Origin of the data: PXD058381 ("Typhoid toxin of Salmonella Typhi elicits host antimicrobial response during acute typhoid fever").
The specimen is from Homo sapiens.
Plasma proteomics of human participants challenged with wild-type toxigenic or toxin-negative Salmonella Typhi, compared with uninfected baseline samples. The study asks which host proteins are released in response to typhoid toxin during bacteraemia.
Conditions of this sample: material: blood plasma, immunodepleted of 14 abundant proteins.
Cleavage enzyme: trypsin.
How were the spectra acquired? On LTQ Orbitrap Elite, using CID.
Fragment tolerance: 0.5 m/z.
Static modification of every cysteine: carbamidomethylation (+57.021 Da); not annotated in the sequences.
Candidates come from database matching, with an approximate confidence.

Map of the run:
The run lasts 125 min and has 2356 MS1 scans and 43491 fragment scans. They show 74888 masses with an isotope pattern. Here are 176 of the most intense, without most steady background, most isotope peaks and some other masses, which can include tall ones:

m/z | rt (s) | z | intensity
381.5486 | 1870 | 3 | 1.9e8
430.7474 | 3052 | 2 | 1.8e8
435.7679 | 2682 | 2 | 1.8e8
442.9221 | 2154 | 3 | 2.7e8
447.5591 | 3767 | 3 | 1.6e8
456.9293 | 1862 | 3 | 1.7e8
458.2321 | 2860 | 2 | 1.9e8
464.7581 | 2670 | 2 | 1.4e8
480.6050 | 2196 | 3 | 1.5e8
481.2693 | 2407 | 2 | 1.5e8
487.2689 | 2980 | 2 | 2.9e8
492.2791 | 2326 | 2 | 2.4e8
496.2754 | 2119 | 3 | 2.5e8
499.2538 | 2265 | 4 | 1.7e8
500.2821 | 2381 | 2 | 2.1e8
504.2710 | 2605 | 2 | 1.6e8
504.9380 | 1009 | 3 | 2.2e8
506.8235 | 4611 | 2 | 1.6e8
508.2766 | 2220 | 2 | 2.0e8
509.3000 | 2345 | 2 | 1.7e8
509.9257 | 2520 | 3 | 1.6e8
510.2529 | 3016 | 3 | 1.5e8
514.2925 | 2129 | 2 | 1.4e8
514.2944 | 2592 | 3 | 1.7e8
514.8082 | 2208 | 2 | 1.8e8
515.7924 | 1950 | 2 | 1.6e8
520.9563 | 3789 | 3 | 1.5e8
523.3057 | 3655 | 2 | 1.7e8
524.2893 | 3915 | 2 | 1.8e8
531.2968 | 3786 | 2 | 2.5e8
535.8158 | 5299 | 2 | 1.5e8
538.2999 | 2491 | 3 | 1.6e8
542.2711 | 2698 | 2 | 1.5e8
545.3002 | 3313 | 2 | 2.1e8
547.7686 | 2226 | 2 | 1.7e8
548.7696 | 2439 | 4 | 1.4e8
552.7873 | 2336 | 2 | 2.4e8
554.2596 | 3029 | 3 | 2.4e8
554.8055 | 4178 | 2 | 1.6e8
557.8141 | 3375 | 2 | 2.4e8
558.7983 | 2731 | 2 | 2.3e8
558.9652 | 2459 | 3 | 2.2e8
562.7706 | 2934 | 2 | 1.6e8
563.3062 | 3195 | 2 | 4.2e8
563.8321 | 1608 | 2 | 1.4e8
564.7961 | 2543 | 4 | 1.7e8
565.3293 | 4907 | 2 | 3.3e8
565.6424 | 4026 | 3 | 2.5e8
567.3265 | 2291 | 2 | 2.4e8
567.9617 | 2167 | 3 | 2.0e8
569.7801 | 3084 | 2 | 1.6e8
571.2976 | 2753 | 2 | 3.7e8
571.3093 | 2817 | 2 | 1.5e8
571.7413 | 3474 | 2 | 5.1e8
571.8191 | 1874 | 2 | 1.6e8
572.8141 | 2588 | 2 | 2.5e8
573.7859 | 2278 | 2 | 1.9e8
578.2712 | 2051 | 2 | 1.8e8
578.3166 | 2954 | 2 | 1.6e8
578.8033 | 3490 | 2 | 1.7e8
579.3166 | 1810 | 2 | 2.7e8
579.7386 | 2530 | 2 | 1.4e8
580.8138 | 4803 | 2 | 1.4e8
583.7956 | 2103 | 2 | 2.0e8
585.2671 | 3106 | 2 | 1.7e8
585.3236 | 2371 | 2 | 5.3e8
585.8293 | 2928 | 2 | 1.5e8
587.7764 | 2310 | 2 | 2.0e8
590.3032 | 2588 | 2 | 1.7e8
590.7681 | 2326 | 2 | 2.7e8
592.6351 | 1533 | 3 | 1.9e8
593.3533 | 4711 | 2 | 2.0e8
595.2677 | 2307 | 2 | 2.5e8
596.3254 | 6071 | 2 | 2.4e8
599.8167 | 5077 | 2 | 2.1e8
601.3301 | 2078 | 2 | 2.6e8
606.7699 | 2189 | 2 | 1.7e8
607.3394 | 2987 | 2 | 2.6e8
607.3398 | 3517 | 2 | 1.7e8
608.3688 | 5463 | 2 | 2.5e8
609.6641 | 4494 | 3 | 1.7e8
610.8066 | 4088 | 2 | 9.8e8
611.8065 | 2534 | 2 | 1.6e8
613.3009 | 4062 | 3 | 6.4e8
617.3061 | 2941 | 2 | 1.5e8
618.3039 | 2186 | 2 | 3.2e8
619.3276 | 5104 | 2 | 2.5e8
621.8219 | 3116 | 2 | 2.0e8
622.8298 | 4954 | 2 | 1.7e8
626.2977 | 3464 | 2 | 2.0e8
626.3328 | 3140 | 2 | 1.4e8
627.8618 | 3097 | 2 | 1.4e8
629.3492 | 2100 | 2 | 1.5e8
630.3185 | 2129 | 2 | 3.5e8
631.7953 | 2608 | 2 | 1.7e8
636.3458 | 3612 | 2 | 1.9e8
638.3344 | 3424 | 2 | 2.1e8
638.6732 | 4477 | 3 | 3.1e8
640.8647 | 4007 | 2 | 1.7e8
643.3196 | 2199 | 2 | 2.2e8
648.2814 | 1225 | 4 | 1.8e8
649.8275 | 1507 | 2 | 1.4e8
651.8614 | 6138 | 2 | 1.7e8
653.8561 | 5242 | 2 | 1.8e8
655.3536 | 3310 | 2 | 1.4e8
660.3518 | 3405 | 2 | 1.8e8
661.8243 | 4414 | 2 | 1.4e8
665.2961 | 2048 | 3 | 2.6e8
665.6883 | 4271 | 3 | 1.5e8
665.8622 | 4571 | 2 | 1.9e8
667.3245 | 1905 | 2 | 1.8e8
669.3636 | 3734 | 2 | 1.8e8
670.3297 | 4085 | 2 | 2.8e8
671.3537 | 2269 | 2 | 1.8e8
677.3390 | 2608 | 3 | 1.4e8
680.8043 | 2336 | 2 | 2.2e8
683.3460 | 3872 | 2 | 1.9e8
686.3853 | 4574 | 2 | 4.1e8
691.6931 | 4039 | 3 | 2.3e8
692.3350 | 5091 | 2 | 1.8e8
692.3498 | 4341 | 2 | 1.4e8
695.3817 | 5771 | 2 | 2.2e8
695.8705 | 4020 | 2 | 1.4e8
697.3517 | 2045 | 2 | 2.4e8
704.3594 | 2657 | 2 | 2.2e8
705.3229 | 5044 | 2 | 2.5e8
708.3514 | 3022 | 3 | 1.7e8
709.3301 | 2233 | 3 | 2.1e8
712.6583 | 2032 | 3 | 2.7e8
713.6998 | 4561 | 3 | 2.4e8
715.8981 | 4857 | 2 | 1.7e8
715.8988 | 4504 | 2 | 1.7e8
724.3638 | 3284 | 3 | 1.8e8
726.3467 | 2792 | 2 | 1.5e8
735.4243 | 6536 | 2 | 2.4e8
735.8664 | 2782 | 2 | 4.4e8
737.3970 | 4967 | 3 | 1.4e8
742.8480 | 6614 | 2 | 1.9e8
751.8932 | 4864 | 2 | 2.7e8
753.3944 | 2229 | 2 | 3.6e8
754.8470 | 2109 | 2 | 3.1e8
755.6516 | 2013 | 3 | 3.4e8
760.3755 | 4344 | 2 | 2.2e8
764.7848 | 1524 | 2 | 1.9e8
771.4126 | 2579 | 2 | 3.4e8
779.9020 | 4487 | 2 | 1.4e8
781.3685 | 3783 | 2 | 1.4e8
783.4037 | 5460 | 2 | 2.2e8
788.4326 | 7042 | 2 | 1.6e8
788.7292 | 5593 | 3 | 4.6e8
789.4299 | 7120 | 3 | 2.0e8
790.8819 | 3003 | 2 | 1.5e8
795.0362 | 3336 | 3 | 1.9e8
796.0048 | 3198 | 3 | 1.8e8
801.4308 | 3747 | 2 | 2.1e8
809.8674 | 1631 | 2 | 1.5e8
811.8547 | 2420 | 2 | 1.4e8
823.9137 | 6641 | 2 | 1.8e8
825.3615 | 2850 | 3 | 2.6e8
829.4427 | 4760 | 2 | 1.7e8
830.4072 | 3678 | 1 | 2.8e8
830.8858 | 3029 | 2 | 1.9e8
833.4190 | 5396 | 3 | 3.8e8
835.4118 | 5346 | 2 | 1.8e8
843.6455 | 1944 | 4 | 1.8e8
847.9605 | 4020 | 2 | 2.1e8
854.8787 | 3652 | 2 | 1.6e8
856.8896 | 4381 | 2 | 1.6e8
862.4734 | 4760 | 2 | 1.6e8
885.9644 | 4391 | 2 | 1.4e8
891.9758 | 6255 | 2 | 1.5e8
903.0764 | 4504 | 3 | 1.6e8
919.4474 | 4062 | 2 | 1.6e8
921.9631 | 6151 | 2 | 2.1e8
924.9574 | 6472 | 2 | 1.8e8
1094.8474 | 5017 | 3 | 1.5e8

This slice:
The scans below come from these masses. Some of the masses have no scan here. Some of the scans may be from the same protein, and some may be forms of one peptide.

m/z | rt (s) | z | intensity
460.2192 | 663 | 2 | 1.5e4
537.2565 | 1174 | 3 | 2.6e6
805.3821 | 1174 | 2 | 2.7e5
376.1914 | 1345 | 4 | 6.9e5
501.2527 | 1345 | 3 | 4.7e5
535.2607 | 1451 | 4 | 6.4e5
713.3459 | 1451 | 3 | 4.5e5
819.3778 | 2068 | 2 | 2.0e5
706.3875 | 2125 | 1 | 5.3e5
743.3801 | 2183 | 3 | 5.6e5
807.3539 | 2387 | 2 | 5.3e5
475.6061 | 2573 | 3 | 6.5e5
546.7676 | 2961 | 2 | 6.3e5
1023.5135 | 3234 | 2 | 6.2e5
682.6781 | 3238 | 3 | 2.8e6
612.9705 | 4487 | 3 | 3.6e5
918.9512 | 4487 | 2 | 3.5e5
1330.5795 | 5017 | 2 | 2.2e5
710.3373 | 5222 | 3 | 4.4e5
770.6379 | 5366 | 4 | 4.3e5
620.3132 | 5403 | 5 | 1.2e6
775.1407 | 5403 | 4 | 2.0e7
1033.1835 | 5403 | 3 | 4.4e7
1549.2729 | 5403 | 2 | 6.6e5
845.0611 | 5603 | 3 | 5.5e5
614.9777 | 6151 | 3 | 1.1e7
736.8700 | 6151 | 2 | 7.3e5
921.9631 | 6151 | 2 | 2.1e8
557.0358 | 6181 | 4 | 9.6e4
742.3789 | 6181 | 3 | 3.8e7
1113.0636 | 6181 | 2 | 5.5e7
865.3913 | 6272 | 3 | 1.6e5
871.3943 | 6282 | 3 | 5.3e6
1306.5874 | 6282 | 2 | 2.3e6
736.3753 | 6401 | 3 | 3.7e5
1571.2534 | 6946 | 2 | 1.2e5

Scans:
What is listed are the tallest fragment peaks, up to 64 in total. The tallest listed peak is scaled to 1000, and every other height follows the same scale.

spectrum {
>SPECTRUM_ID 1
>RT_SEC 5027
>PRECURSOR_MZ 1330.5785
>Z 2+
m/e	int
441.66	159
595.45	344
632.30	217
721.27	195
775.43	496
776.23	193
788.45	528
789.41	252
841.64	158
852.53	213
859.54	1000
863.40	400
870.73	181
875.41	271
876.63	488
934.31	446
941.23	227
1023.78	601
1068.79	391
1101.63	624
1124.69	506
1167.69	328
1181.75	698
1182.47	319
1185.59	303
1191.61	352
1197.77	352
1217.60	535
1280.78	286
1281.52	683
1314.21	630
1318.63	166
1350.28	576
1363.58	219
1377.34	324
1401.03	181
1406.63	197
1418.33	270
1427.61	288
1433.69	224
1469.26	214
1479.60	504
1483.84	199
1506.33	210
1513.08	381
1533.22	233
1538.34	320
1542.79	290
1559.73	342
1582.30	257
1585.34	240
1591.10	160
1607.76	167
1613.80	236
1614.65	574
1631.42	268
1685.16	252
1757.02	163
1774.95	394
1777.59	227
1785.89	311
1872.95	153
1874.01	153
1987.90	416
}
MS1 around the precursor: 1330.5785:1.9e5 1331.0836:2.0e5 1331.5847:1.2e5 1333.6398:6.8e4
Suggested sequence: LLNNW(+31.99)DVCADM(+15.99)VGTFTDTEDPAK
Match probability: 85%
From: Retinol-binding protein 4 (RBP4, P02753)
Fragment ions: 775.43 (y(7)); 776.23 (y(7)+i); 788.45 (b(6)); 789.41 (b(6)+i); 859.54 (a(7) or y(8)-17); 876.63 (y(8)); 1023.78 (y(9)); 1101.63 (b(9)-17); 1124.69 (y(10)); 1181.75 (y(11)); 1217.60 (y(21)(2+)); 1280.78 (y(12)); 1363.58 (b(11)-17); 1427.61 (y(13)); 1479.60 (b(12)); 1542.79 (y(14)); 1613.80 (y(15)); 1872.95 (y(17)); 1874.01 (y(17)+i); 1987.90 (y(18))

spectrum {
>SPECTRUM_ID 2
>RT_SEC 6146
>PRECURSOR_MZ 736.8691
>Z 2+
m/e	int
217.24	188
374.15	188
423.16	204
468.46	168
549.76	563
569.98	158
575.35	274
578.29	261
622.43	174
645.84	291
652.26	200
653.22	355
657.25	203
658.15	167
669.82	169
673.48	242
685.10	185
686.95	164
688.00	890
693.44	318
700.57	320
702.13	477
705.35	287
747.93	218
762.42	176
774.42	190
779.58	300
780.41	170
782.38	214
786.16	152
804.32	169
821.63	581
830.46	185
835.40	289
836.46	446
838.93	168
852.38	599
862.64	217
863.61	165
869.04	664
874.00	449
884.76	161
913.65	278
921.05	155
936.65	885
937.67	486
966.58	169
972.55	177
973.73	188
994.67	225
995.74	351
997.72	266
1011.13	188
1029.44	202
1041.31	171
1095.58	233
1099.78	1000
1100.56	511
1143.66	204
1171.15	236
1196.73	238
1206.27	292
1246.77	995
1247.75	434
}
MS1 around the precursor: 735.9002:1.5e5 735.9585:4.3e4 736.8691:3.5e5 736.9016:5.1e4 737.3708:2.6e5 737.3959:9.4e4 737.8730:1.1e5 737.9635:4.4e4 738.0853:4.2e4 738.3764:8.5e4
Suggested sequence: PEFYDYDVALIK
Match probability: 99%
From: Complement factor B (CFB, P00751)
Fragment ions: 374.15 (b(3)); 652.26 (b(5)); 821.63 (y(7)); 936.65 (y(8)); 937.67 (y(8)+i); 1029.44 (b(8)); 1099.78 (y(9)); 1246.77 (y(10)); 1247.75 (y(10)+i)

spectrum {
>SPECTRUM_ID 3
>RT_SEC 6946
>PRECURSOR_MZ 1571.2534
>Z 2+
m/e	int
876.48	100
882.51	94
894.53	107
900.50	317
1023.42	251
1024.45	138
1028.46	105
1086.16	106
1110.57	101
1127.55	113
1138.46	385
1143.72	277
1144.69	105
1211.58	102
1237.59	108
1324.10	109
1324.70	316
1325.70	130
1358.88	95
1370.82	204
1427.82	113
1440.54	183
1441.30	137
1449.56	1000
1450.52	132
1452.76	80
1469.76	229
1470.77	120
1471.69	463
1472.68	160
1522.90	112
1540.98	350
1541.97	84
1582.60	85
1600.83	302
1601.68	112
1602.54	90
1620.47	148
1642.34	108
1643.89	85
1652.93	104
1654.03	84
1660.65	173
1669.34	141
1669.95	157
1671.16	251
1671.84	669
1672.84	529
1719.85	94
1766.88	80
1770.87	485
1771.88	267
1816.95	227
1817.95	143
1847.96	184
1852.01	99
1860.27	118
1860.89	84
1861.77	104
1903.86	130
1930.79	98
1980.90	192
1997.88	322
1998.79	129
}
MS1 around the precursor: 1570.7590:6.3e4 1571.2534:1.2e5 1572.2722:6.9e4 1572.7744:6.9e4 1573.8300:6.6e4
Suggested sequence: KDPEGLFLQDNIVAEFSVDETGQMSATAK at M+1
Match probability: 85%
From: Retinol-binding protein 4 (RBP4, P02753)
Fragment ions: 876.48 (y(9)-18); 882.51 (b(8)-18); 894.53 (y(9)); 900.50 (b(8)); 1023.42 (y(10)); 1024.45 (y(10)+i); 1028.46 (b(9)); 1138.46 (y(11)); 1143.72 (b(10)); 1144.69 (b(10)+i); 1237.59 (y(12)); 1324.70 (y(13)); 1325.70 (y(13)+i); 1370.82 (b(12)); 1449.56 (y(27)(2+)); 1452.76 (b(13)-17); 1469.76 (b(13)); 1470.77 (b(13)+i); 1471.69 (y(14)); 1472.68 (y(14)+i); 1522.90 (b(14)-18); 1540.98 (b(14)); 1541.97 (b(14)+i); 1600.83 (y(15)); 1601.68 (y(15)+i); 1652.93 (b(15)-17); 1654.03 (b(15)-17+i); 1669.95 (b(15)); 1671.84 (y(16)); 1672.84 (y(16)+i); 1770.87 (y(17)); 1771.88 (y(17)+i); 1816.95 (b(16)); 1817.95 (b(16)+i); 1903.86 (b(17)); 1980.90 (y(19)-17); 1997.88 (y(19)); 1998.79 (y(19)+i)

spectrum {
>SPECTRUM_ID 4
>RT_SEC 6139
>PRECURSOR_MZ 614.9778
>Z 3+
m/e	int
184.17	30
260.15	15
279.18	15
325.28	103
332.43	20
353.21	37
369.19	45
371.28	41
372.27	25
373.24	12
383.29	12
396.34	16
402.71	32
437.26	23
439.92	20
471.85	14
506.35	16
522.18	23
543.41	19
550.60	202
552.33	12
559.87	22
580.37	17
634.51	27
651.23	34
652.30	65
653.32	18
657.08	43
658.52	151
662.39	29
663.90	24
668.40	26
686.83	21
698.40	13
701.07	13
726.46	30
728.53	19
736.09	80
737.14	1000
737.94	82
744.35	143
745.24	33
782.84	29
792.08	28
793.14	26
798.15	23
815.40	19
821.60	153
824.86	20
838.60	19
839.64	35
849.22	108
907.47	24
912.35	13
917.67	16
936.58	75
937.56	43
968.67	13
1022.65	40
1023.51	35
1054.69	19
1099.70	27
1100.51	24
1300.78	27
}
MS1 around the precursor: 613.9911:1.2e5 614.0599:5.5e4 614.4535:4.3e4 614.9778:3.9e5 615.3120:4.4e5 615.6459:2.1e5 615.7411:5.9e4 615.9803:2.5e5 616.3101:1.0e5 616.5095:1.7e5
Relative to scan 2, the neutral mass is about 370.19 Da heavier. The two peak together, so the shorter may have broken off the longer in the ion source. Recurring here: that scan's y(7), y(8) and y(9). Shifted by that mass: that scan's b(3) to 744.35 (b(7) here), b(5) to 1022.65 (b(9) here).
Suggested sequence: EAGIPEFYDYDVALIK
Match probability: 99%
From: Complement factor B (CFB, P00751)
Fragment ions: 353.21 (b(4)-18); 371.28 (b(4)); 550.60 (y(9)(2+)); 658.52 (y(6)); 726.46 (b(7)-18); 736.09 (b(13)(2+)); 737.14 (y(12)(2+)); 744.35 (b(7)); 745.24 (b(7)+i); 821.60 (y(7)); 849.22 (b(15)(2+)); 907.47 (b(8)); 936.58 (y(8)); 937.56 (y(8)+i); 1022.65 (b(9)); 1099.70 (y(9)); 1100.51 (y(9)+i)

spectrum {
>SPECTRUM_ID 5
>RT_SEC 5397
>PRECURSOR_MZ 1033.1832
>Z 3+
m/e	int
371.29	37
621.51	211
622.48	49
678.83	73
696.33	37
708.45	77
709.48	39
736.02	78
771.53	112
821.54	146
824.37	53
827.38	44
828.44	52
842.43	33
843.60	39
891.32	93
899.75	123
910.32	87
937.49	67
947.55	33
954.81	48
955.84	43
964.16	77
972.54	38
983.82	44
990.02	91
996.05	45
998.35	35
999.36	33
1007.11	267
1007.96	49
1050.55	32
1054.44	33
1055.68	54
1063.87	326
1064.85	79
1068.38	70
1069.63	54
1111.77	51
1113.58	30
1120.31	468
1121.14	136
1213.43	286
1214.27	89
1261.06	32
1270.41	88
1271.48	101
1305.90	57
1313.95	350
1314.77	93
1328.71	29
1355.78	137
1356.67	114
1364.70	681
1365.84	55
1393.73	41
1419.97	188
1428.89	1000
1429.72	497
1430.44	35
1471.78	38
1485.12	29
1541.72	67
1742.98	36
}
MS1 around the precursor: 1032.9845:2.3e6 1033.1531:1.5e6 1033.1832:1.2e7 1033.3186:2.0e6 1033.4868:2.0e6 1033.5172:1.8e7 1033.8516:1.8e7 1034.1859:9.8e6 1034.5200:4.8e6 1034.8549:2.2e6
Suggested sequence: LQETSNWLLSQQQADGSFQDLSPVIHR
Match probability: 99%
From: Complement C4-B (C4B, P0C0L5)
Fragment ions: 371.29 (b(3)); 621.51 (y(5)); 622.48 (y(5)+i); 708.45 (y(6)); 709.48 (y(6)+i); 736.02 (y(13)(2+)); 771.53 (y(14)(2+)); 821.54 (y(7)); 842.43 (b(7)-17); 899.75 (y(16)(2+)); 972.54 (b(8)); 1007.11 (y(18)(2+)); 1063.87 (y(19)(2+)); 1120.31 (y(20)(2+)); 1213.43 (y(21)(2+)); 1270.41 (y(22)(2+)); 1313.95 (y(23)(2+)); 1355.78 (y(12)); 1356.67 (y(12)+i); 1393.73 (b(25)(2+)); 1419.97 (y(25)-18(2+)); 1428.89 (b(12) or y(25)(2+)); 1541.72 (y(14)); 1742.98 (b(15))

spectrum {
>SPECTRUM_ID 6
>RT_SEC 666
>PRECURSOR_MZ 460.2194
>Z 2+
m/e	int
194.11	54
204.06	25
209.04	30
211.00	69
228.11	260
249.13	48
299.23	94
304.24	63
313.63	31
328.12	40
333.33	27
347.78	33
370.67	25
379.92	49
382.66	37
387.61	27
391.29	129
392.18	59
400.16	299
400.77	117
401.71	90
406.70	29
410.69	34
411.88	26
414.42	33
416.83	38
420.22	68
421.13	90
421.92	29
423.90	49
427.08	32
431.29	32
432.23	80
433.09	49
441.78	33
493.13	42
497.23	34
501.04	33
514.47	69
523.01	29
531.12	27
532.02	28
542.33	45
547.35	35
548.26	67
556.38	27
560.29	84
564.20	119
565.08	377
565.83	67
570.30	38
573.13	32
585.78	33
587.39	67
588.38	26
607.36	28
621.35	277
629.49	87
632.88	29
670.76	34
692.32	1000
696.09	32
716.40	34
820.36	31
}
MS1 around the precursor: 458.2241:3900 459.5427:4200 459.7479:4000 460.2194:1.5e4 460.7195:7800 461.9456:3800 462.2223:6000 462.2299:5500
Suggested sequence: VQAGACEGK
Match probability: 99%
From: Complement C4-B (C4B, P0C0L5) (or a close relative)
Fragment ions: 204.06 (y(2)); 228.11 (b(2)); 299.23 (b(3)); 333.33 (y(3)); 564.20 (y(5)); 570.30 (b(6)-17); 587.39 (b(6)); 588.38 (b(6)+i); 621.35 (y(6)); 692.32 (y(7)); 716.40 (b(7)); 820.36 (y(8))

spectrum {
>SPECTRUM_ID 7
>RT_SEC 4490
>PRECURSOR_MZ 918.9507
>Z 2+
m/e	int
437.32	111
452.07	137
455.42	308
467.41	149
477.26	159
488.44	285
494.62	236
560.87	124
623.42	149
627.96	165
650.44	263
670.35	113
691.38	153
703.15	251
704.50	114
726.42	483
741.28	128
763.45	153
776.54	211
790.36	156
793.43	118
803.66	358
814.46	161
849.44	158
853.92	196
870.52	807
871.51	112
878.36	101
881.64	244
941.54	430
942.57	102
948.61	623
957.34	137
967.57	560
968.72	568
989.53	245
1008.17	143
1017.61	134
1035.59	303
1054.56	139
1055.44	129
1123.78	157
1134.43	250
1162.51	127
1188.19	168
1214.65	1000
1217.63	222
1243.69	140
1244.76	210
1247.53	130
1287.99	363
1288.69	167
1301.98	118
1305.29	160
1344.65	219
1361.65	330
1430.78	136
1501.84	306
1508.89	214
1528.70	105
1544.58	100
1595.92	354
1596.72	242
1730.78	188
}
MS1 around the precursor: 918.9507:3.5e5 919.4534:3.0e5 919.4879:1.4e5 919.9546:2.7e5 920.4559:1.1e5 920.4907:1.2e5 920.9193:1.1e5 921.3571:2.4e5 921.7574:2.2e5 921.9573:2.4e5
Suggested sequence: KLSFFCLAGYTTESGR
Match probability: 99%
From: Coagulation factor XIII B chain (F13B, P05160)
Fragment ions: 623.42 (b(5)); 650.44 (y(6)); 803.66 (b(14)(2+)); 870.52 (y(8)); 871.51 (y(8)+i); 941.54 (y(9)); 942.57 (y(9)+i); 967.57 (b(8)); 1054.56 (y(10)); 1214.65 (y(11)); 1288.69 (b(11)); 1344.65 (y(12)-17); 1361.65 (y(12)); 1501.84 (b(13)-17); 1508.89 (y(13)); 1595.92 (y(14)); 1596.72 (y(14)+i)

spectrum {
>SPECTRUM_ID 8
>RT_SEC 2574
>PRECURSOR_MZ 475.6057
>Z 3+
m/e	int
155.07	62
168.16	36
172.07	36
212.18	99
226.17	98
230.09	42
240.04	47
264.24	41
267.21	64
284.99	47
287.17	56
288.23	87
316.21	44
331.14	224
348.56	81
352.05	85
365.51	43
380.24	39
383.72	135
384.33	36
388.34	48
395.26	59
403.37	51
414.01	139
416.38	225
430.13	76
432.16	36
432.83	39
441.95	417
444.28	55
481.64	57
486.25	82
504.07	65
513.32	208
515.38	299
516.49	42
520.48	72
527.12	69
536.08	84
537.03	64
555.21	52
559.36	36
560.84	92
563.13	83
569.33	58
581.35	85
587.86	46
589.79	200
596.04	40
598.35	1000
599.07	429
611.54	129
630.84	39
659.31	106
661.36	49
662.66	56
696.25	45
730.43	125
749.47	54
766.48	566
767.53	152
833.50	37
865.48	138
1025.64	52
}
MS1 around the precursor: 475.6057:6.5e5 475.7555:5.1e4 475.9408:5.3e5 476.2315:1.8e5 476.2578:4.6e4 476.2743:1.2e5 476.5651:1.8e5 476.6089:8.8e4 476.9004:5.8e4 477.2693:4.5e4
Suggested sequence: TKGLCVAT(-18.01)PVQLR
Match probability: 85%
From: Complement C4-B (C4B, P0C0L5) (or a close relative)
Fragment ions: 212.18 (b(2)-18); 230.09 (b(2)); 287.17 (b(3)); 288.23 (y(2)); 348.56 (y(6)(2+)); 383.72 (y(7)(2+)); 416.38 (y(3)); 441.95 (y(12)(3+)); 513.32 (y(9)(2+)); 515.38 (y(4)); 516.49 (y(4)+i); 569.33 (b(11)(2+)); 598.35 (y(11)(2+)); 659.31 (b(6)); 662.66 (y(12)(2+)); 730.43 (b(7)); 749.47 (y(7)-17); 766.48 (y(7)); 767.53 (y(7)+i); 865.48 (y(8)); 1025.64 (y(9))

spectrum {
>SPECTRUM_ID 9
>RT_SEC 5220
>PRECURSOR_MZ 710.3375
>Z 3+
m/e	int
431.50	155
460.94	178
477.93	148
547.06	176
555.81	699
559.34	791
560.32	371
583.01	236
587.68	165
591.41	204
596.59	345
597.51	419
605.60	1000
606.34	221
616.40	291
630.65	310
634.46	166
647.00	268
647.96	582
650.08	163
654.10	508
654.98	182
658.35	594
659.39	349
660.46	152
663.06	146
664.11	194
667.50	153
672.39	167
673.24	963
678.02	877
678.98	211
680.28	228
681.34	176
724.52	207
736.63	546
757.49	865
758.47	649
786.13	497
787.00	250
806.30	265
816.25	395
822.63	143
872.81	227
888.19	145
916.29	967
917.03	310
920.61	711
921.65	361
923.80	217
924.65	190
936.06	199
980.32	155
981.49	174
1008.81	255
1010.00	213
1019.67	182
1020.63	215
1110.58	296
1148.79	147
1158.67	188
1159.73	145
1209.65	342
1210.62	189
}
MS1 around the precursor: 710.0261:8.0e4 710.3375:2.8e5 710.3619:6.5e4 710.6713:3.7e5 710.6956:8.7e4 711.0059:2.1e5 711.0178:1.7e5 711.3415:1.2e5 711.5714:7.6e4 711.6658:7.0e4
Suggested sequence: none found

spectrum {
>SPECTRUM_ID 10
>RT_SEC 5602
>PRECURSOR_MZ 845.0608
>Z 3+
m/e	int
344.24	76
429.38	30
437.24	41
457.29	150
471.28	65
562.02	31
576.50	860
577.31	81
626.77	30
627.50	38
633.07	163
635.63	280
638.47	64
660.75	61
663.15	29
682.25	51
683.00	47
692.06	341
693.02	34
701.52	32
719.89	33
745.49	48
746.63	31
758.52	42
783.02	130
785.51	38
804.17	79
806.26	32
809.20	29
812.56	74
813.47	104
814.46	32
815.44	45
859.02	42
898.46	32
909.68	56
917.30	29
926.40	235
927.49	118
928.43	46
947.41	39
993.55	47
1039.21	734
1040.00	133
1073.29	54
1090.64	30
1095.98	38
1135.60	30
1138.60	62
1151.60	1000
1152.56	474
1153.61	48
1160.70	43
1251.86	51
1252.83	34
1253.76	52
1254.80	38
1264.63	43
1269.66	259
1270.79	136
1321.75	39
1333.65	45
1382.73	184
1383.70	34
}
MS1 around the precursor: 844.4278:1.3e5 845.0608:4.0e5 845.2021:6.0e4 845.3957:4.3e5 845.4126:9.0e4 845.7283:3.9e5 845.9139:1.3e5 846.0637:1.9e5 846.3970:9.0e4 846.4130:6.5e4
Suggested sequence: TLEIPGNSDPNMIPD(-18.01)GDFNSYVR
Match probability: 20%
Other contenders: TLEIPGNSDPNMIPDGD(-18.01)FNSYVR (20%)
From: Complement C4-B (C4B, P0C0L5) (or a close relative), if the peptide is right
Fragment ions (top candidate): 344.24 (b(3)); 437.24 (y(3)); 457.29 (b(4)); 576.50 (y(10)(2+)); 633.07 (y(11)(2+)); 635.63 (b(12)(2+)); 638.47 (y(5)); 692.06 (b(13)(2+)); 785.51 (y(6)); 804.17 (y(14)(2+)); 812.56 (b(8)); 1039.21 (y(19)(2+)); 1138.60 (b(11)); 1151.60 (y(10)); 1152.56 (y(10)+i); 1264.63 (y(11)); 1269.66 (b(12)); 1270.79 (b(12)+i); 1382.73 (b(13)); 1383.70 (b(13)+i)

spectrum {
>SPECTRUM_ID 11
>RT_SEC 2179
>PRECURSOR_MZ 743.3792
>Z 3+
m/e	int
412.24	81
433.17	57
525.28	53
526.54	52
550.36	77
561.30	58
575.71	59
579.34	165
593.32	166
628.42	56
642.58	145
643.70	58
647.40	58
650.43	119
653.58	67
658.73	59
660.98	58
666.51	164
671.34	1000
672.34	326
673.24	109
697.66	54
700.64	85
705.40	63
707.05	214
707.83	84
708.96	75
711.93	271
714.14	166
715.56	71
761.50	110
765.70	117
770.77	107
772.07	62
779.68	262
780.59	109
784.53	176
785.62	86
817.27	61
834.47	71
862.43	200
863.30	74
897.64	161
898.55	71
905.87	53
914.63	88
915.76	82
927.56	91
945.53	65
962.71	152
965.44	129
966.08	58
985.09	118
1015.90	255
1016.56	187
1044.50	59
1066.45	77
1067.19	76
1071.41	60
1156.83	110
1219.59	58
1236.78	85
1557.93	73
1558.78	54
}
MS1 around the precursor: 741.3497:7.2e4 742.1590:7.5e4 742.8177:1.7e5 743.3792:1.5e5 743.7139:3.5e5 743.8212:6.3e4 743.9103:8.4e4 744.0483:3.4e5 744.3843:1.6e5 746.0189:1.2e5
Suggested sequence: PTTTCQQQKEELLPAQDIK
Match probability: 99%
From: Complement factor B (CFB, P00751)
Fragment ions: 561.30 (b(5)); 642.58 (y(11)(2+)); 666.51 (b(11)(2+)); 671.34 (y(6)); 672.34 (y(6)+i); 714.14 (b(12)-18(2+)); 761.50 (y(13)-18(2+)); 770.77 (y(13)(2+) or b(13)-18(2+)); 779.68 (b(13)(2+)); 784.53 (y(7)); 785.62 (y(7)+i); 817.27 (b(7)); 834.47 (y(14)(2+)); 897.64 (y(8)); 898.55 (y(8)+i); 914.63 (y(15)(2+)); 927.56 (b(16)(2+) or b(8)-18); 945.53 (b(8)); 965.44 (y(16)(2+)); 985.09 (b(17)(2+)); 1015.90 (y(17)(2+)); 1557.93 (b(13)); 1558.78 (b(13)+i)

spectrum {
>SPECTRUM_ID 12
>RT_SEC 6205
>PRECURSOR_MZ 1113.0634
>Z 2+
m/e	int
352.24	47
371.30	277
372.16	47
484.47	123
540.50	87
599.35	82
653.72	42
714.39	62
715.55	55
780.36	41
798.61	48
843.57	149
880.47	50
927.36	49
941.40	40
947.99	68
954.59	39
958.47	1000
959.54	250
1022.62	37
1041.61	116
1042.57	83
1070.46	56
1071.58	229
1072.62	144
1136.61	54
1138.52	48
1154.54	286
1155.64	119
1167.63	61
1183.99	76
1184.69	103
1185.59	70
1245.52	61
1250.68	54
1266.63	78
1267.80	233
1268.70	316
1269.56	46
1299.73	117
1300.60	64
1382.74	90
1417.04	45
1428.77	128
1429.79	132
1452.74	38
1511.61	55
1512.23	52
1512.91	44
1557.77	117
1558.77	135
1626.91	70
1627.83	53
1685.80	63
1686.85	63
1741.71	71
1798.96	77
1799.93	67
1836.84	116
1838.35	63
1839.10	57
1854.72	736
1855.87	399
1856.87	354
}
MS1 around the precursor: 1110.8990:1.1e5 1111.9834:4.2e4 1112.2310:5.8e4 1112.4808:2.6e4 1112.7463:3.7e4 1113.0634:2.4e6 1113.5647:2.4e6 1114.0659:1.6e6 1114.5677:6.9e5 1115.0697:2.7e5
Suggested sequence: ALEILQEEDLIDEDDIPVR
Match probability: 99%
From: Complement C4-B (C4B, P0C0L5) (or a close relative)
Fragment ions: 371.30 (y(3)); 372.16 (y(3)+i); 484.47 (y(4)); 540.50 (b(5)); 599.35 (y(5)); 714.39 (y(6)); 780.36 (b(7)-17); 843.57 (y(7)); 941.40 (y(8)-17); 958.47 (y(8)); 959.54 (y(8)+i); 1041.61 (b(9)); 1042.57 (b(9)+i); 1071.58 (y(9)); 1072.62 (y(9)+i); 1136.61 (b(10)-18); 1154.54 (b(10)); 1155.64 (b(10)+i); 1167.63 (y(10)-17); 1184.69 (y(10)); 1185.59 (y(10)+i); 1250.68 (b(11)-17); 1267.80 (b(11)); 1299.73 (y(11)); 1300.60 (y(11)+i); 1382.74 (b(12)); 1428.77 (y(12)); 1429.79 (y(12)+i); 1557.77 (y(13)); 1558.77 (y(13)+i); 1626.91 (b(14)); 1627.83 (b(14)+i); 1685.80 (y(14)); 1686.85 (y(14)+i); 1798.96 (y(15)); 1799.93 (y(15)+i); 1836.84 (b(16)-18)

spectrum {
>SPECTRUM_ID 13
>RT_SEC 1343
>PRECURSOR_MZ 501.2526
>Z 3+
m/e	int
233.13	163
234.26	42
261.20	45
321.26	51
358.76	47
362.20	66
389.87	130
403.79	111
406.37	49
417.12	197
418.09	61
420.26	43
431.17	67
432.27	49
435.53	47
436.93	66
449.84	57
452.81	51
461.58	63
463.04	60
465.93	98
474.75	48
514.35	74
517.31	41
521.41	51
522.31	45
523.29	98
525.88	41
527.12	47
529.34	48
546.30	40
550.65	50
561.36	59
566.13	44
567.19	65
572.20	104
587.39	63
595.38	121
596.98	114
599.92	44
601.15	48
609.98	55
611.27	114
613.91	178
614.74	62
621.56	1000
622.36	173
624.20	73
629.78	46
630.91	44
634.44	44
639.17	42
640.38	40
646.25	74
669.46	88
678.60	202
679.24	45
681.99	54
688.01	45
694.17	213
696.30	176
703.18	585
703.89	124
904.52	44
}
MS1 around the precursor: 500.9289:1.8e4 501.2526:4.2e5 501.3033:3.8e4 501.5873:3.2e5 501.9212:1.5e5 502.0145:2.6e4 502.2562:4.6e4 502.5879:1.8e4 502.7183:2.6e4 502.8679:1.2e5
Suggested sequence: PYSLHAHGLSYEK
Match probability: 99%
From: Coagulation factor V (F5, P12259)
Fragment ions: 233.13 (a(2)); 261.20 (b(2)); 403.79 (b(7)(2+)); 417.12 (y(7)(2+)); 521.41 (y(9)(2+)); 523.29 (b(10)-18(2+)); 613.91 (b(11)(2+)); 621.56 (y(11)(2+)); 669.46 (b(6) or b(12)-18(2+)); 678.60 (b(12)(2+)); 696.30 (y(6)); 703.18 (y(12)(2+)); 904.52 (y(8))

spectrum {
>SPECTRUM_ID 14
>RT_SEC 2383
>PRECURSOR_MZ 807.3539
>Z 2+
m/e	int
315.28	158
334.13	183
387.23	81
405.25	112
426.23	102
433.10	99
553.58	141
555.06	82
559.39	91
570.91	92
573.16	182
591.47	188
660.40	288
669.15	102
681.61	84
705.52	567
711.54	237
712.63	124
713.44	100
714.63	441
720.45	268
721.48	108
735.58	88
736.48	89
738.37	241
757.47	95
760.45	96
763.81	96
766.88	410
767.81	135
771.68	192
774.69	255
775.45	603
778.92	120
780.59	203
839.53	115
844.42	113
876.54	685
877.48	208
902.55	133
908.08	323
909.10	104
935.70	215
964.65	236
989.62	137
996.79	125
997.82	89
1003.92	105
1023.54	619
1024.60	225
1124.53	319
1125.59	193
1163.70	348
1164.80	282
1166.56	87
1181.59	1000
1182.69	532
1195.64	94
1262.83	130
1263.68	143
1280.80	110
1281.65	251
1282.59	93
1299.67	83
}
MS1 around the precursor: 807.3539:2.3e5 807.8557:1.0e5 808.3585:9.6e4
Against scan 1, this peptide measures about 1046.45 Da lighter. The peaks in common include scan 1's y(7), y(8), y(9), y(10), y(11) and y(12). Moved by the same mass: scan 1's b(12) to 433.10 (b(4) here).
Suggested sequence: ADM(+15.99)VGTFTDTEDPAK
Match probability: 99%
From: Retinol-binding protein 4 (RBP4, P02753)
Fragment ions: 315.28 (y(3)); 334.13 (b(3)); 405.25 (a(4)); 433.10 (b(4)); 559.39 (y(5)); 591.47 (y(11)(2+) or b(6)); 660.40 (y(6)); 705.52 (y(13)-18(2+)); 714.63 (y(13)(2+)); 720.45 (b(7)-18); 721.48 (b(7)-18+i); 738.37 (b(7)); 775.45 (y(7)); 839.53 (b(8)); 876.54 (y(8)); 877.48 (y(8)+i); 1023.54 (y(9)); 1024.60 (y(9)+i); 1124.53 (y(10)); 1125.59 (y(10)+i); 1166.56 (b(11)-18); 1181.59 (y(11)); 1182.69 (y(11)+i); 1263.68 (y(12)-17); 1280.80 (y(12)); 1281.65 (b(12)-18); 1282.59 (b(12)-18+i); 1299.67 (b(12))

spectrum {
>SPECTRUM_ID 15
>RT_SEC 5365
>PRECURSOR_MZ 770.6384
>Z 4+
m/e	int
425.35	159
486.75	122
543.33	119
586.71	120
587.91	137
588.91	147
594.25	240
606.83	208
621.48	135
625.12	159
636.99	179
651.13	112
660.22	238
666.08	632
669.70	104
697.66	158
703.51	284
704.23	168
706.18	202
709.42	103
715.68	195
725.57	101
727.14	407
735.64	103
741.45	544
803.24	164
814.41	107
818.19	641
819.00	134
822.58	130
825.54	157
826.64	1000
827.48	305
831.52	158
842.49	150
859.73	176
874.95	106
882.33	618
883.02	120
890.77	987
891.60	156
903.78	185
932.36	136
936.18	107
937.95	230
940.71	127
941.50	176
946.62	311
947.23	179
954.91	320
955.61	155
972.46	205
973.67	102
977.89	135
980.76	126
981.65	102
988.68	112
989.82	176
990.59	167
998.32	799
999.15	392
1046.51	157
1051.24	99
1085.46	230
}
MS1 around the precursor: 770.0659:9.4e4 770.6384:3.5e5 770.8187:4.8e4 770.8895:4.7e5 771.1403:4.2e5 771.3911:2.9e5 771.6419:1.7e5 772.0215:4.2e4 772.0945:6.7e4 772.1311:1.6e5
Suggested sequence: no peptide assigned

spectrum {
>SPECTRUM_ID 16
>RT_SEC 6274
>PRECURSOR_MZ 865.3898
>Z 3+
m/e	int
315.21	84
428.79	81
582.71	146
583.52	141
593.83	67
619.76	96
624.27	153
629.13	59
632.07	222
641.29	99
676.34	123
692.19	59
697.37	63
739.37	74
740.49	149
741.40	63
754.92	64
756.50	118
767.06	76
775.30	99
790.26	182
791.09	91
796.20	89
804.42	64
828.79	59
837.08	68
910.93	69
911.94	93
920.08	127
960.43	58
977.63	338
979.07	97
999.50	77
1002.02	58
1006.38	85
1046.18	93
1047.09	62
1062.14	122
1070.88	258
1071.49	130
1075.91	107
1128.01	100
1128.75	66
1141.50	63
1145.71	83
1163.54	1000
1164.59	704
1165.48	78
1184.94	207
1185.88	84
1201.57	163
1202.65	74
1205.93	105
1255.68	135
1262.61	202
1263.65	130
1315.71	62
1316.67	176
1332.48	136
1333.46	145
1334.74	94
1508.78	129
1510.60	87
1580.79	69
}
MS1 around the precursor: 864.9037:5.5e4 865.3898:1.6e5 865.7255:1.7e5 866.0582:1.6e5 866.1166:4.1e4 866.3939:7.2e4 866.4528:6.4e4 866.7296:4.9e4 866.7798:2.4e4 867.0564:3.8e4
Suggested sequence: LLNNWDVCADMVGT(-18.01)FTDTEDPAK
Match probability: 50%
Other contenders: LLNNWDVCADMVGTFT(-18.01)DTEDPAK (20%); LLNNWDVCADMVGTFTD(-18.01)TEDPAK (5%); LLNNWDVCADMVGTFTDTED(-18.01)PAK (5%)
From: Retinol-binding protein 4 (RBP4, P02753)
Fragment ions (top candidate): 315.21 (y(3)); 582.71 (y(11)(2+)); 624.27 (b(5)-17); 632.07 (y(12)(2+)); 641.29 (b(5)); 697.37 (y(13)(2+)); 739.37 (b(6)-17); 754.92 (y(14)(2+)); 756.50 (b(6)); 775.30 (y(7)); 790.26 (y(15)(2+)); 920.08 (y(17)(2+)); 977.63 (y(18)(2+)); 1006.38 (y(9)-17); 1070.88 (y(19)(2+)); 1163.54 (y(11)); 1164.59 (y(11)+i); 1184.94 (y(21)(2+)); 1201.57 (b(10)); 1202.65 (b(10)+i); 1262.61 (y(12)); 1263.65 (y(12)+i); 1315.71 (b(11)-17); 1332.48 (b(11)); 1508.78 (y(14))

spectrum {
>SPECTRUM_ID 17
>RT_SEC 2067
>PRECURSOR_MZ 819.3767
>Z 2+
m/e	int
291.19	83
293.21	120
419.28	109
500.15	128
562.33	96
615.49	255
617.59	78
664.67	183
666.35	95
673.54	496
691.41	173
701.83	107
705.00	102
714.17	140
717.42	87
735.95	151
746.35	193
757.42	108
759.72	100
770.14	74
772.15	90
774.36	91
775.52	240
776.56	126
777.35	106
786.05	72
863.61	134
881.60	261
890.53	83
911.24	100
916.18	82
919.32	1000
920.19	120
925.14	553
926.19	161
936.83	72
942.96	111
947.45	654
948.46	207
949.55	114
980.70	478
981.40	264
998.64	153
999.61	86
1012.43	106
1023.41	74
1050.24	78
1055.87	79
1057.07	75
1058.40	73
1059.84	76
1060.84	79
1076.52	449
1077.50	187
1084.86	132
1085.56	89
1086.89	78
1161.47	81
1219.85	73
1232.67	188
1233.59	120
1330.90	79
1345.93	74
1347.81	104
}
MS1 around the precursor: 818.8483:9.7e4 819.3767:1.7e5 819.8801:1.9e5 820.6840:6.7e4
Suggested sequence: YEIK(+27.99)EGDCPVQSGK
Match probability: 85%
Other contenders: (+27.99)-YEIKEGDCPVQSGK (5%)
From: Kininogen-1 (KNG1, P01042)
Fragment ions (top candidate): 291.19 (y(3)); 293.21 (b(2)); 419.28 (y(4)); 562.33 (b(4)); 615.49 (y(6)); 673.54 (y(12)(2+)); 691.41 (b(5)); 757.42 (y(7)-18); 775.52 (y(7)); 776.56 (y(7)+i); 863.61 (b(7)); 890.53 (y(8)); 947.45 (y(9)); 948.46 (y(9)+i); 1023.41 (b(8)); 1058.40 (y(10)-18); 1076.52 (y(10)); 1077.50 (y(10)+i); 1232.67 (y(11)); 1233.59 (y(11)+i); 1345.93 (y(12)); 1347.81 (b(11))

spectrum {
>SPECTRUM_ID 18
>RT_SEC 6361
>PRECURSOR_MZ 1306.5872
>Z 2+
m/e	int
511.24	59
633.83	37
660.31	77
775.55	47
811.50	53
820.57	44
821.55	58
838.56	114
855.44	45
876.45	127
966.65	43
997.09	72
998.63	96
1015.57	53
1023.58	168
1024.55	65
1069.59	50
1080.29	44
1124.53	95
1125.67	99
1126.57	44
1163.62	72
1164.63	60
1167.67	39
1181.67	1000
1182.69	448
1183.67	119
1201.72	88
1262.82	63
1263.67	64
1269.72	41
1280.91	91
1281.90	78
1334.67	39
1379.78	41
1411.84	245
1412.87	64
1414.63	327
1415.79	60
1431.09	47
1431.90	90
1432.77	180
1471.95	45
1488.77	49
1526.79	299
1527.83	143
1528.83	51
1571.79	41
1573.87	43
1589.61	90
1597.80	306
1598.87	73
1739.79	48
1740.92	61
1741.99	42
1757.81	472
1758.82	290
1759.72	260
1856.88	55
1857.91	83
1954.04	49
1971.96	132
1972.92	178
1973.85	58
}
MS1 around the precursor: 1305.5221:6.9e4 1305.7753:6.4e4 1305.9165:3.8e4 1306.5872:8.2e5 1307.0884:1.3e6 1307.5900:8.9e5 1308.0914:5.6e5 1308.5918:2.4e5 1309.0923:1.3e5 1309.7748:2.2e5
Compared with scan 1, the neutral mass is about 47.98 Da lighter. Shared peaks include scan 1's y(7), y(8), y(9), y(10), y(11) and y(12). Shifted by that mass: that scan's b(12) to 1431.90.
Suggested sequence: LLNNWDVCADMVGTFTDTEDPAK
Match probability: 99%
From: Retinol-binding protein 4 (RBP4, P02753)
Fragment ions: 660.31 (y(6)); 775.55 (y(7)); 838.56 (b(7)-17); 855.44 (b(7)); 876.45 (y(8)); 998.63 (b(8)-17); 1015.57 (b(8)); 1023.58 (y(9)); 1024.55 (y(9)+i); 1069.59 (b(9)-17); 1124.53 (y(10)); 1163.62 (y(11)-18); 1181.67 (y(11)); 1182.69 (y(11)+i); 1201.72 (b(10)); 1262.82 (y(12)-18); 1263.67 (y(12)-17); 1280.91 (y(12)); 1281.90 (y(12)+i); 1411.84 (y(13)); 1412.87 (y(13)+i); 1414.63 (b(12)-17); 1415.79 (b(12)-17+i); 1431.90 (b(12)); 1471.95 (b(13)-17); 1488.77 (b(13)); 1526.79 (y(14)); 1527.83 (y(14)+i); 1571.79 (b(14)-18); 1589.61 (b(14)); 1597.80 (y(15)); 1598.87 (y(15)+i); 1739.79 (y(16)-18); 1740.92 (y(16)-17); 1741.99 (y(16)-17+i); 1757.81 (y(16)); 1758.82 (y(16)+i); 1856.88 (y(17)); 1954.04 (y(18)-18); 1971.96 (y(18)); 1972.92 (y(18)+i)

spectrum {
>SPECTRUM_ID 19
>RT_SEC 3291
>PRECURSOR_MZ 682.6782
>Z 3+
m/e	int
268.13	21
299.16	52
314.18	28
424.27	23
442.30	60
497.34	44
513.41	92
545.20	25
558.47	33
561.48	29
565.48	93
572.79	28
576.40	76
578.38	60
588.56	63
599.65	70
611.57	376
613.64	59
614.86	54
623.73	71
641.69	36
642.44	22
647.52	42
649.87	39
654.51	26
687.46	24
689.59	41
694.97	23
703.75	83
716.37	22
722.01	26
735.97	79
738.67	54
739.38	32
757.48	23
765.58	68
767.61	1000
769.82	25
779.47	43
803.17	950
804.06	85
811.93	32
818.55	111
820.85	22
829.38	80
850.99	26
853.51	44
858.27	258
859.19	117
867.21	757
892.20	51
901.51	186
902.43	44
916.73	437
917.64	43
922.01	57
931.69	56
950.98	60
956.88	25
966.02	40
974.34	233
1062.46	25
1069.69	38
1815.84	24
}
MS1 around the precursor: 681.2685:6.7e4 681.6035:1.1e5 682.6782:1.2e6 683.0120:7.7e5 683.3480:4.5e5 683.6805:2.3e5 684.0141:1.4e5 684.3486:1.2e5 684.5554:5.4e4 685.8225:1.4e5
Suggested sequence: VDVQAGACEGKLELSVDGAK
Match probability: 99%
From: Complement C4-B (C4B, P0C0L5) (or a close relative)
Fragment ions: 314.18 (b(3)); 424.27 (b(4)-18); 442.30 (b(4)); 513.41 (b(5)); 576.40 (y(6)); 611.57 (y(18)(3+)); 623.73 (y(12)(2+)); 689.59 (y(7)); 703.75 (y(13)(2+)); 735.97 (b(14)(2+)); 767.61 (y(15)(2+)); 779.47 (b(15)(2+)); 803.17 (y(16)(2+)); 818.55 (y(8)); 858.27 (y(17)-18(2+)); 867.21 (y(17)(2+)); 916.73 (y(18)(2+)); 931.69 (y(9)); 974.34 (y(19)(2+))

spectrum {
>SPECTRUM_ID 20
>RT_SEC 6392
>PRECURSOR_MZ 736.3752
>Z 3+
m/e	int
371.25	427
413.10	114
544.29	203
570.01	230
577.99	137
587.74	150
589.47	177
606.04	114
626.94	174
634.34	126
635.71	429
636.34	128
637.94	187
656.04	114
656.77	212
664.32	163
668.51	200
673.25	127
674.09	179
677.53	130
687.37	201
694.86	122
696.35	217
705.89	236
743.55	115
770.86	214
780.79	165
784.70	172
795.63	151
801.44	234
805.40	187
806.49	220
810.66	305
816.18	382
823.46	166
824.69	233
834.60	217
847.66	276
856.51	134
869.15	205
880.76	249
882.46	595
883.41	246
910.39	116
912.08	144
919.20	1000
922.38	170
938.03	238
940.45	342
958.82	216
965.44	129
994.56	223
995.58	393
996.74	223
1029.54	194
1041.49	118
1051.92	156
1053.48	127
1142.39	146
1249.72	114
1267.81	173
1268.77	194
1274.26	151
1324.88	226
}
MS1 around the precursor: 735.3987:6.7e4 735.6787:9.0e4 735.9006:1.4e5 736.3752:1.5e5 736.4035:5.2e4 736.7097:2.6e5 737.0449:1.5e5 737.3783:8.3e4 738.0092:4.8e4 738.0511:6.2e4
Suggested sequence: ALEILQEEDLIDED(-18.01)DIPVR
Match probability: 45%
Other contenders: ALEILQEEDLIDEDD(-18.01)IPVR (40%)
From: Complement C4-B (C4B, P0C0L5) (or a close relative)
Fragment ions (top candidate): 371.25 (y(3)); 577.99 (b(10)(2+)); 634.34 (b(11)(2+)); 668.51 (b(6)); 696.35 (y(6)); 705.89 (y(12)(2+)); 770.86 (y(13)(2+)); 834.60 (y(14)(2+)); 919.20 (b(16)(2+)); 922.38 (y(8)-18); 940.45 (y(8)); 1041.49 (b(9)); 1053.48 (y(9)); 1267.81 (b(11))

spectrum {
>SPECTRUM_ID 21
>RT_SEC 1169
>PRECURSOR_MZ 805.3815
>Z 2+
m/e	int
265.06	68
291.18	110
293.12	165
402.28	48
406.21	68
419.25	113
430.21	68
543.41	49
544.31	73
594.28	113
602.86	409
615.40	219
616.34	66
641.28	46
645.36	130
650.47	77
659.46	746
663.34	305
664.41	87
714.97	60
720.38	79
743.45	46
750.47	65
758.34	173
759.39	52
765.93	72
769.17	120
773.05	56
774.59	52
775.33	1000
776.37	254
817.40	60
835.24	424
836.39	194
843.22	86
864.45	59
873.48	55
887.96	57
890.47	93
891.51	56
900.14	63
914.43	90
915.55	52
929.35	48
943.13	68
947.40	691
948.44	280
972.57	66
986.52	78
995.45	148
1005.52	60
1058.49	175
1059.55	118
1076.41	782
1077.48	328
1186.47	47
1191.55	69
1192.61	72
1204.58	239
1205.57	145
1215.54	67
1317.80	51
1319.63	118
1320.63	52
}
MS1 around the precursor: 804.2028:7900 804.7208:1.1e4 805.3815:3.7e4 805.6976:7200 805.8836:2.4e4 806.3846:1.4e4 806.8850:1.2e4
Against scan 17, the neutral mass is about 27.99 Da lighter. Recurring here: that scan's b(2), y(3), y(4), y(6), y(7), y(8), y(9) and y(10). Moved by the same mass: that scan's b(5) to 663.34, b(7) to 835.24, b(8) to 995.45, b(11) to 1319.63, y(11) to 1204.58.
Suggested sequence: YEIKEGDCPVQSGK
Match probability: 99%
From: Kininogen-1 (KNG1, P01042)
Fragment ions: 265.06 (a(2)); 291.18 (y(3)); 293.12 (b(2)); 402.28 (y(4)-17); 406.21 (b(3)); 419.25 (y(4)); 602.86 (y(11)(2+)); 615.40 (y(6)); 616.34 (y(6)+i); 645.36 (b(5)-18); 659.46 (y(12)(2+)); 663.34 (b(5)); 664.41 (b(5)+i); 720.38 (b(6)); 758.34 (y(7)-17); 759.39 (y(7)-17+i); 775.33 (y(7)); 776.37 (y(7)+i); 817.40 (b(7)-18); 835.24 (b(7)); 836.39 (b(7)+i); 873.48 (y(8)-17); 890.47 (y(8)); 891.51 (y(8)+i); 929.35 (y(9)-18); 947.40 (y(9)); 948.44 (y(9)+i); 995.45 (b(8)); 1058.49 (y(10)-18); 1059.55 (y(10)-18+i); 1076.41 (y(10)); 1077.48 (y(10)+i); 1186.47 (y(11)-18); 1191.55 (b(10)); 1204.58 (y(11)); 1205.57 (y(11)+i); 1317.80 (y(12)); 1319.63 (b(11)); 1320.63 (b(11)+i)

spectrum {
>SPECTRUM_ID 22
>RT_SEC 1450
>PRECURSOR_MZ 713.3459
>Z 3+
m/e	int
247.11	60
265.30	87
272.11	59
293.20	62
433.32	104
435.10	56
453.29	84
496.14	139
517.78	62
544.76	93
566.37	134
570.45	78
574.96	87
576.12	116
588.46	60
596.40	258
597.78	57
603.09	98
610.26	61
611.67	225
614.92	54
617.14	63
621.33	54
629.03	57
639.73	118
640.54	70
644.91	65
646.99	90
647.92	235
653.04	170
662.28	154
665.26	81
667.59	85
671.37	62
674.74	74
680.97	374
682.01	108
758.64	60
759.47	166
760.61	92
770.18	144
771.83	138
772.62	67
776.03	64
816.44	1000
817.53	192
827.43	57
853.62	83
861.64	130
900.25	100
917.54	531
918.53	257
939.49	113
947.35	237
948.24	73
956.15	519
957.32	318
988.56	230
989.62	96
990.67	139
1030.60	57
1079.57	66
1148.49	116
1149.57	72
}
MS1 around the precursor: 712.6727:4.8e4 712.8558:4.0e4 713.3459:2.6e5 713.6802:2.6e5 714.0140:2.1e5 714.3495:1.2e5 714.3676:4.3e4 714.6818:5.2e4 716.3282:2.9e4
Suggested sequence: VKDKVQYECATGYYTAGGK
Match probability: 99%
From: Coagulation factor XIII B chain (F13B, P05160)
Fragment ions: 433.32 (y(5)); 453.29 (b(4)-18); 496.14 (b(8)(2+)); 570.45 (b(5)); 574.96 (y(11)(2+)); 576.12 (b(9)(2+)); 596.40 (y(6)); 611.67 (b(10)(2+)); 653.04 (b(11)-18(2+)); 662.28 (b(11)(2+)); 759.47 (y(7)); 760.61 (y(7)+i); 771.83 (b(13)(2+)); 776.03 (y(14)-18(2+)); 816.44 (y(8)); 817.53 (y(8)+i); 853.62 (b(14)(2+)); 861.64 (b(7)); 917.54 (y(9)); 918.53 (y(9)+i); 939.49 (b(16)(2+)); 956.15 (y(17)(2+)); 988.56 (y(10)); 989.62 (y(10)+i); 990.67 (b(8)); 1148.49 (y(11)); 1149.57 (y(11)+i)

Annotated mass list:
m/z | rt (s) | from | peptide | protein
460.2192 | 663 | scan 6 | VQAGACEGK | C4B (or a close relative)
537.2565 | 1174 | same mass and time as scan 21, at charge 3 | YEIKEGDCPVQSGK | KNG1
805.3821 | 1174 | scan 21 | YEIKEGDCPVQSGK | KNG1
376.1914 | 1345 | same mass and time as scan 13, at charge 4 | PYSLHAHGLSYEK | F5
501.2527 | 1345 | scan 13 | PYSLHAHGLSYEK | F5
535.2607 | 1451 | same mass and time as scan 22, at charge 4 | VKDKVQYECATGYYTAGGK | F13B
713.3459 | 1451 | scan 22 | VKDKVQYECATGYYTAGGK | F13B
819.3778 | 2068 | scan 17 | YEIK(+27.99)EGDCPVQSGK (site uncertain) | KNG1
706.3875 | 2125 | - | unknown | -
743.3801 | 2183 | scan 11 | PTTTCQQQKEELLPAQDIK | CFB
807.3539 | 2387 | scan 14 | ADM(+15.99)VGTFTDTEDPAK | RBP4
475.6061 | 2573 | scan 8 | TKGLCVAT(-18.01)PVQLR | C4B (or a close relative)
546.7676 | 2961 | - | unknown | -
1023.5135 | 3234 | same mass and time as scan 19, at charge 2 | VDVQAGACEGKLELSVDGAK | C4B (or a close relative)
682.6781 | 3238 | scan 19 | VDVQAGACEGKLELSVDGAK | C4B (or a close relative)
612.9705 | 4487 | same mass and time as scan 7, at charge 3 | KLSFFCLAGYTTESGR | F13B
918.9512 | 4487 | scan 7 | KLSFFCLAGYTTESGR | F13B
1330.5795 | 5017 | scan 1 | LLNNW(+31.99)DVCADM(+15.99)VGTFTDTEDPAK | RBP4
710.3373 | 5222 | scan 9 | unknown | -
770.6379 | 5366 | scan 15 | unknown | -
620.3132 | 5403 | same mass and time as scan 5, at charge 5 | LQETSNWLLSQQQADGSFQDLSPVIHR | C4B
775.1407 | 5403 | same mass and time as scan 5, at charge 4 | LQETSNWLLSQQQADGSFQDLSPVIHR | C4B
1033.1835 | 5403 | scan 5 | LQETSNWLLSQQQADGSFQDLSPVIHR | C4B
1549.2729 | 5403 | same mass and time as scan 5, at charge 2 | LQETSNWLLSQQQADGSFQDLSPVIHR | C4B
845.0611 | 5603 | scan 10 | TLEIPGNSDPNMIPD(-18.01)GDFNSYVR (only a guess) | C4B (or a close relative), if the peptide is right
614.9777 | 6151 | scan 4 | EAGIPEFYDYDVALIK | CFB
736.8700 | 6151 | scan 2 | PEFYDYDVALIK | CFB
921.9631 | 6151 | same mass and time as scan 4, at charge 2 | EAGIPEFYDYDVALIK | CFB
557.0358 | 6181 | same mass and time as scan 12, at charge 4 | ALEILQEEDLIDEDDIPVR | C4B (or a close relative)
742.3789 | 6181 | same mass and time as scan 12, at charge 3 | ALEILQEEDLIDEDDIPVR | C4B (or a close relative)
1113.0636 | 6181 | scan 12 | ALEILQEEDLIDEDDIPVR | C4B (or a close relative)
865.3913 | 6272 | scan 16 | LLNNWDVCADMVGT(-18.01)FTDTEDPAK (site uncertain) | RBP4
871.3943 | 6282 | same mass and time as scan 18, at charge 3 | LLNNWDVCADMVGTFTDTEDPAK | RBP4
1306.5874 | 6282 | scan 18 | LLNNWDVCADMVGTFTDTEDPAK | RBP4
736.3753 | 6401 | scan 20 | ALEILQEEDLIDED(-18.01)DIPVR (site uncertain) | C4B (or a close relative)
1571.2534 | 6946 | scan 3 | KDPEGLFLQDNIVAEFSVDETGQMSATAK at M+1 | RBP4

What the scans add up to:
- Scans 1, 3, 14, 16 and 18: 3 peptides of Retinol-binding protein 4 (RBP4, P02753). These scans cover residues 48-76 and 81-103 of its 201 residues.
- Scans 2, 4 and 11: 3 peptides of Complement factor B (CFB, P00751). These scans cover residues 566-581 and 611-629 of its 764 residues.
- Scans 5, 6, 8, 12, 19 and 20: 5 peptides of Complement C4-B (C4B, P0C0L5). These scans cover residues 560-579, 757-775, 816-828 and 1100-1126 of its 1744 residues. 4 of the peptides could also come from a close relative. Scan 10 may belong here too.
- Scans 7 and 22: 2 peptides of Coagulation factor XIII B chain (F13B, P05160). These scans cover residues 54-69 and 172-190 of its 661 residues.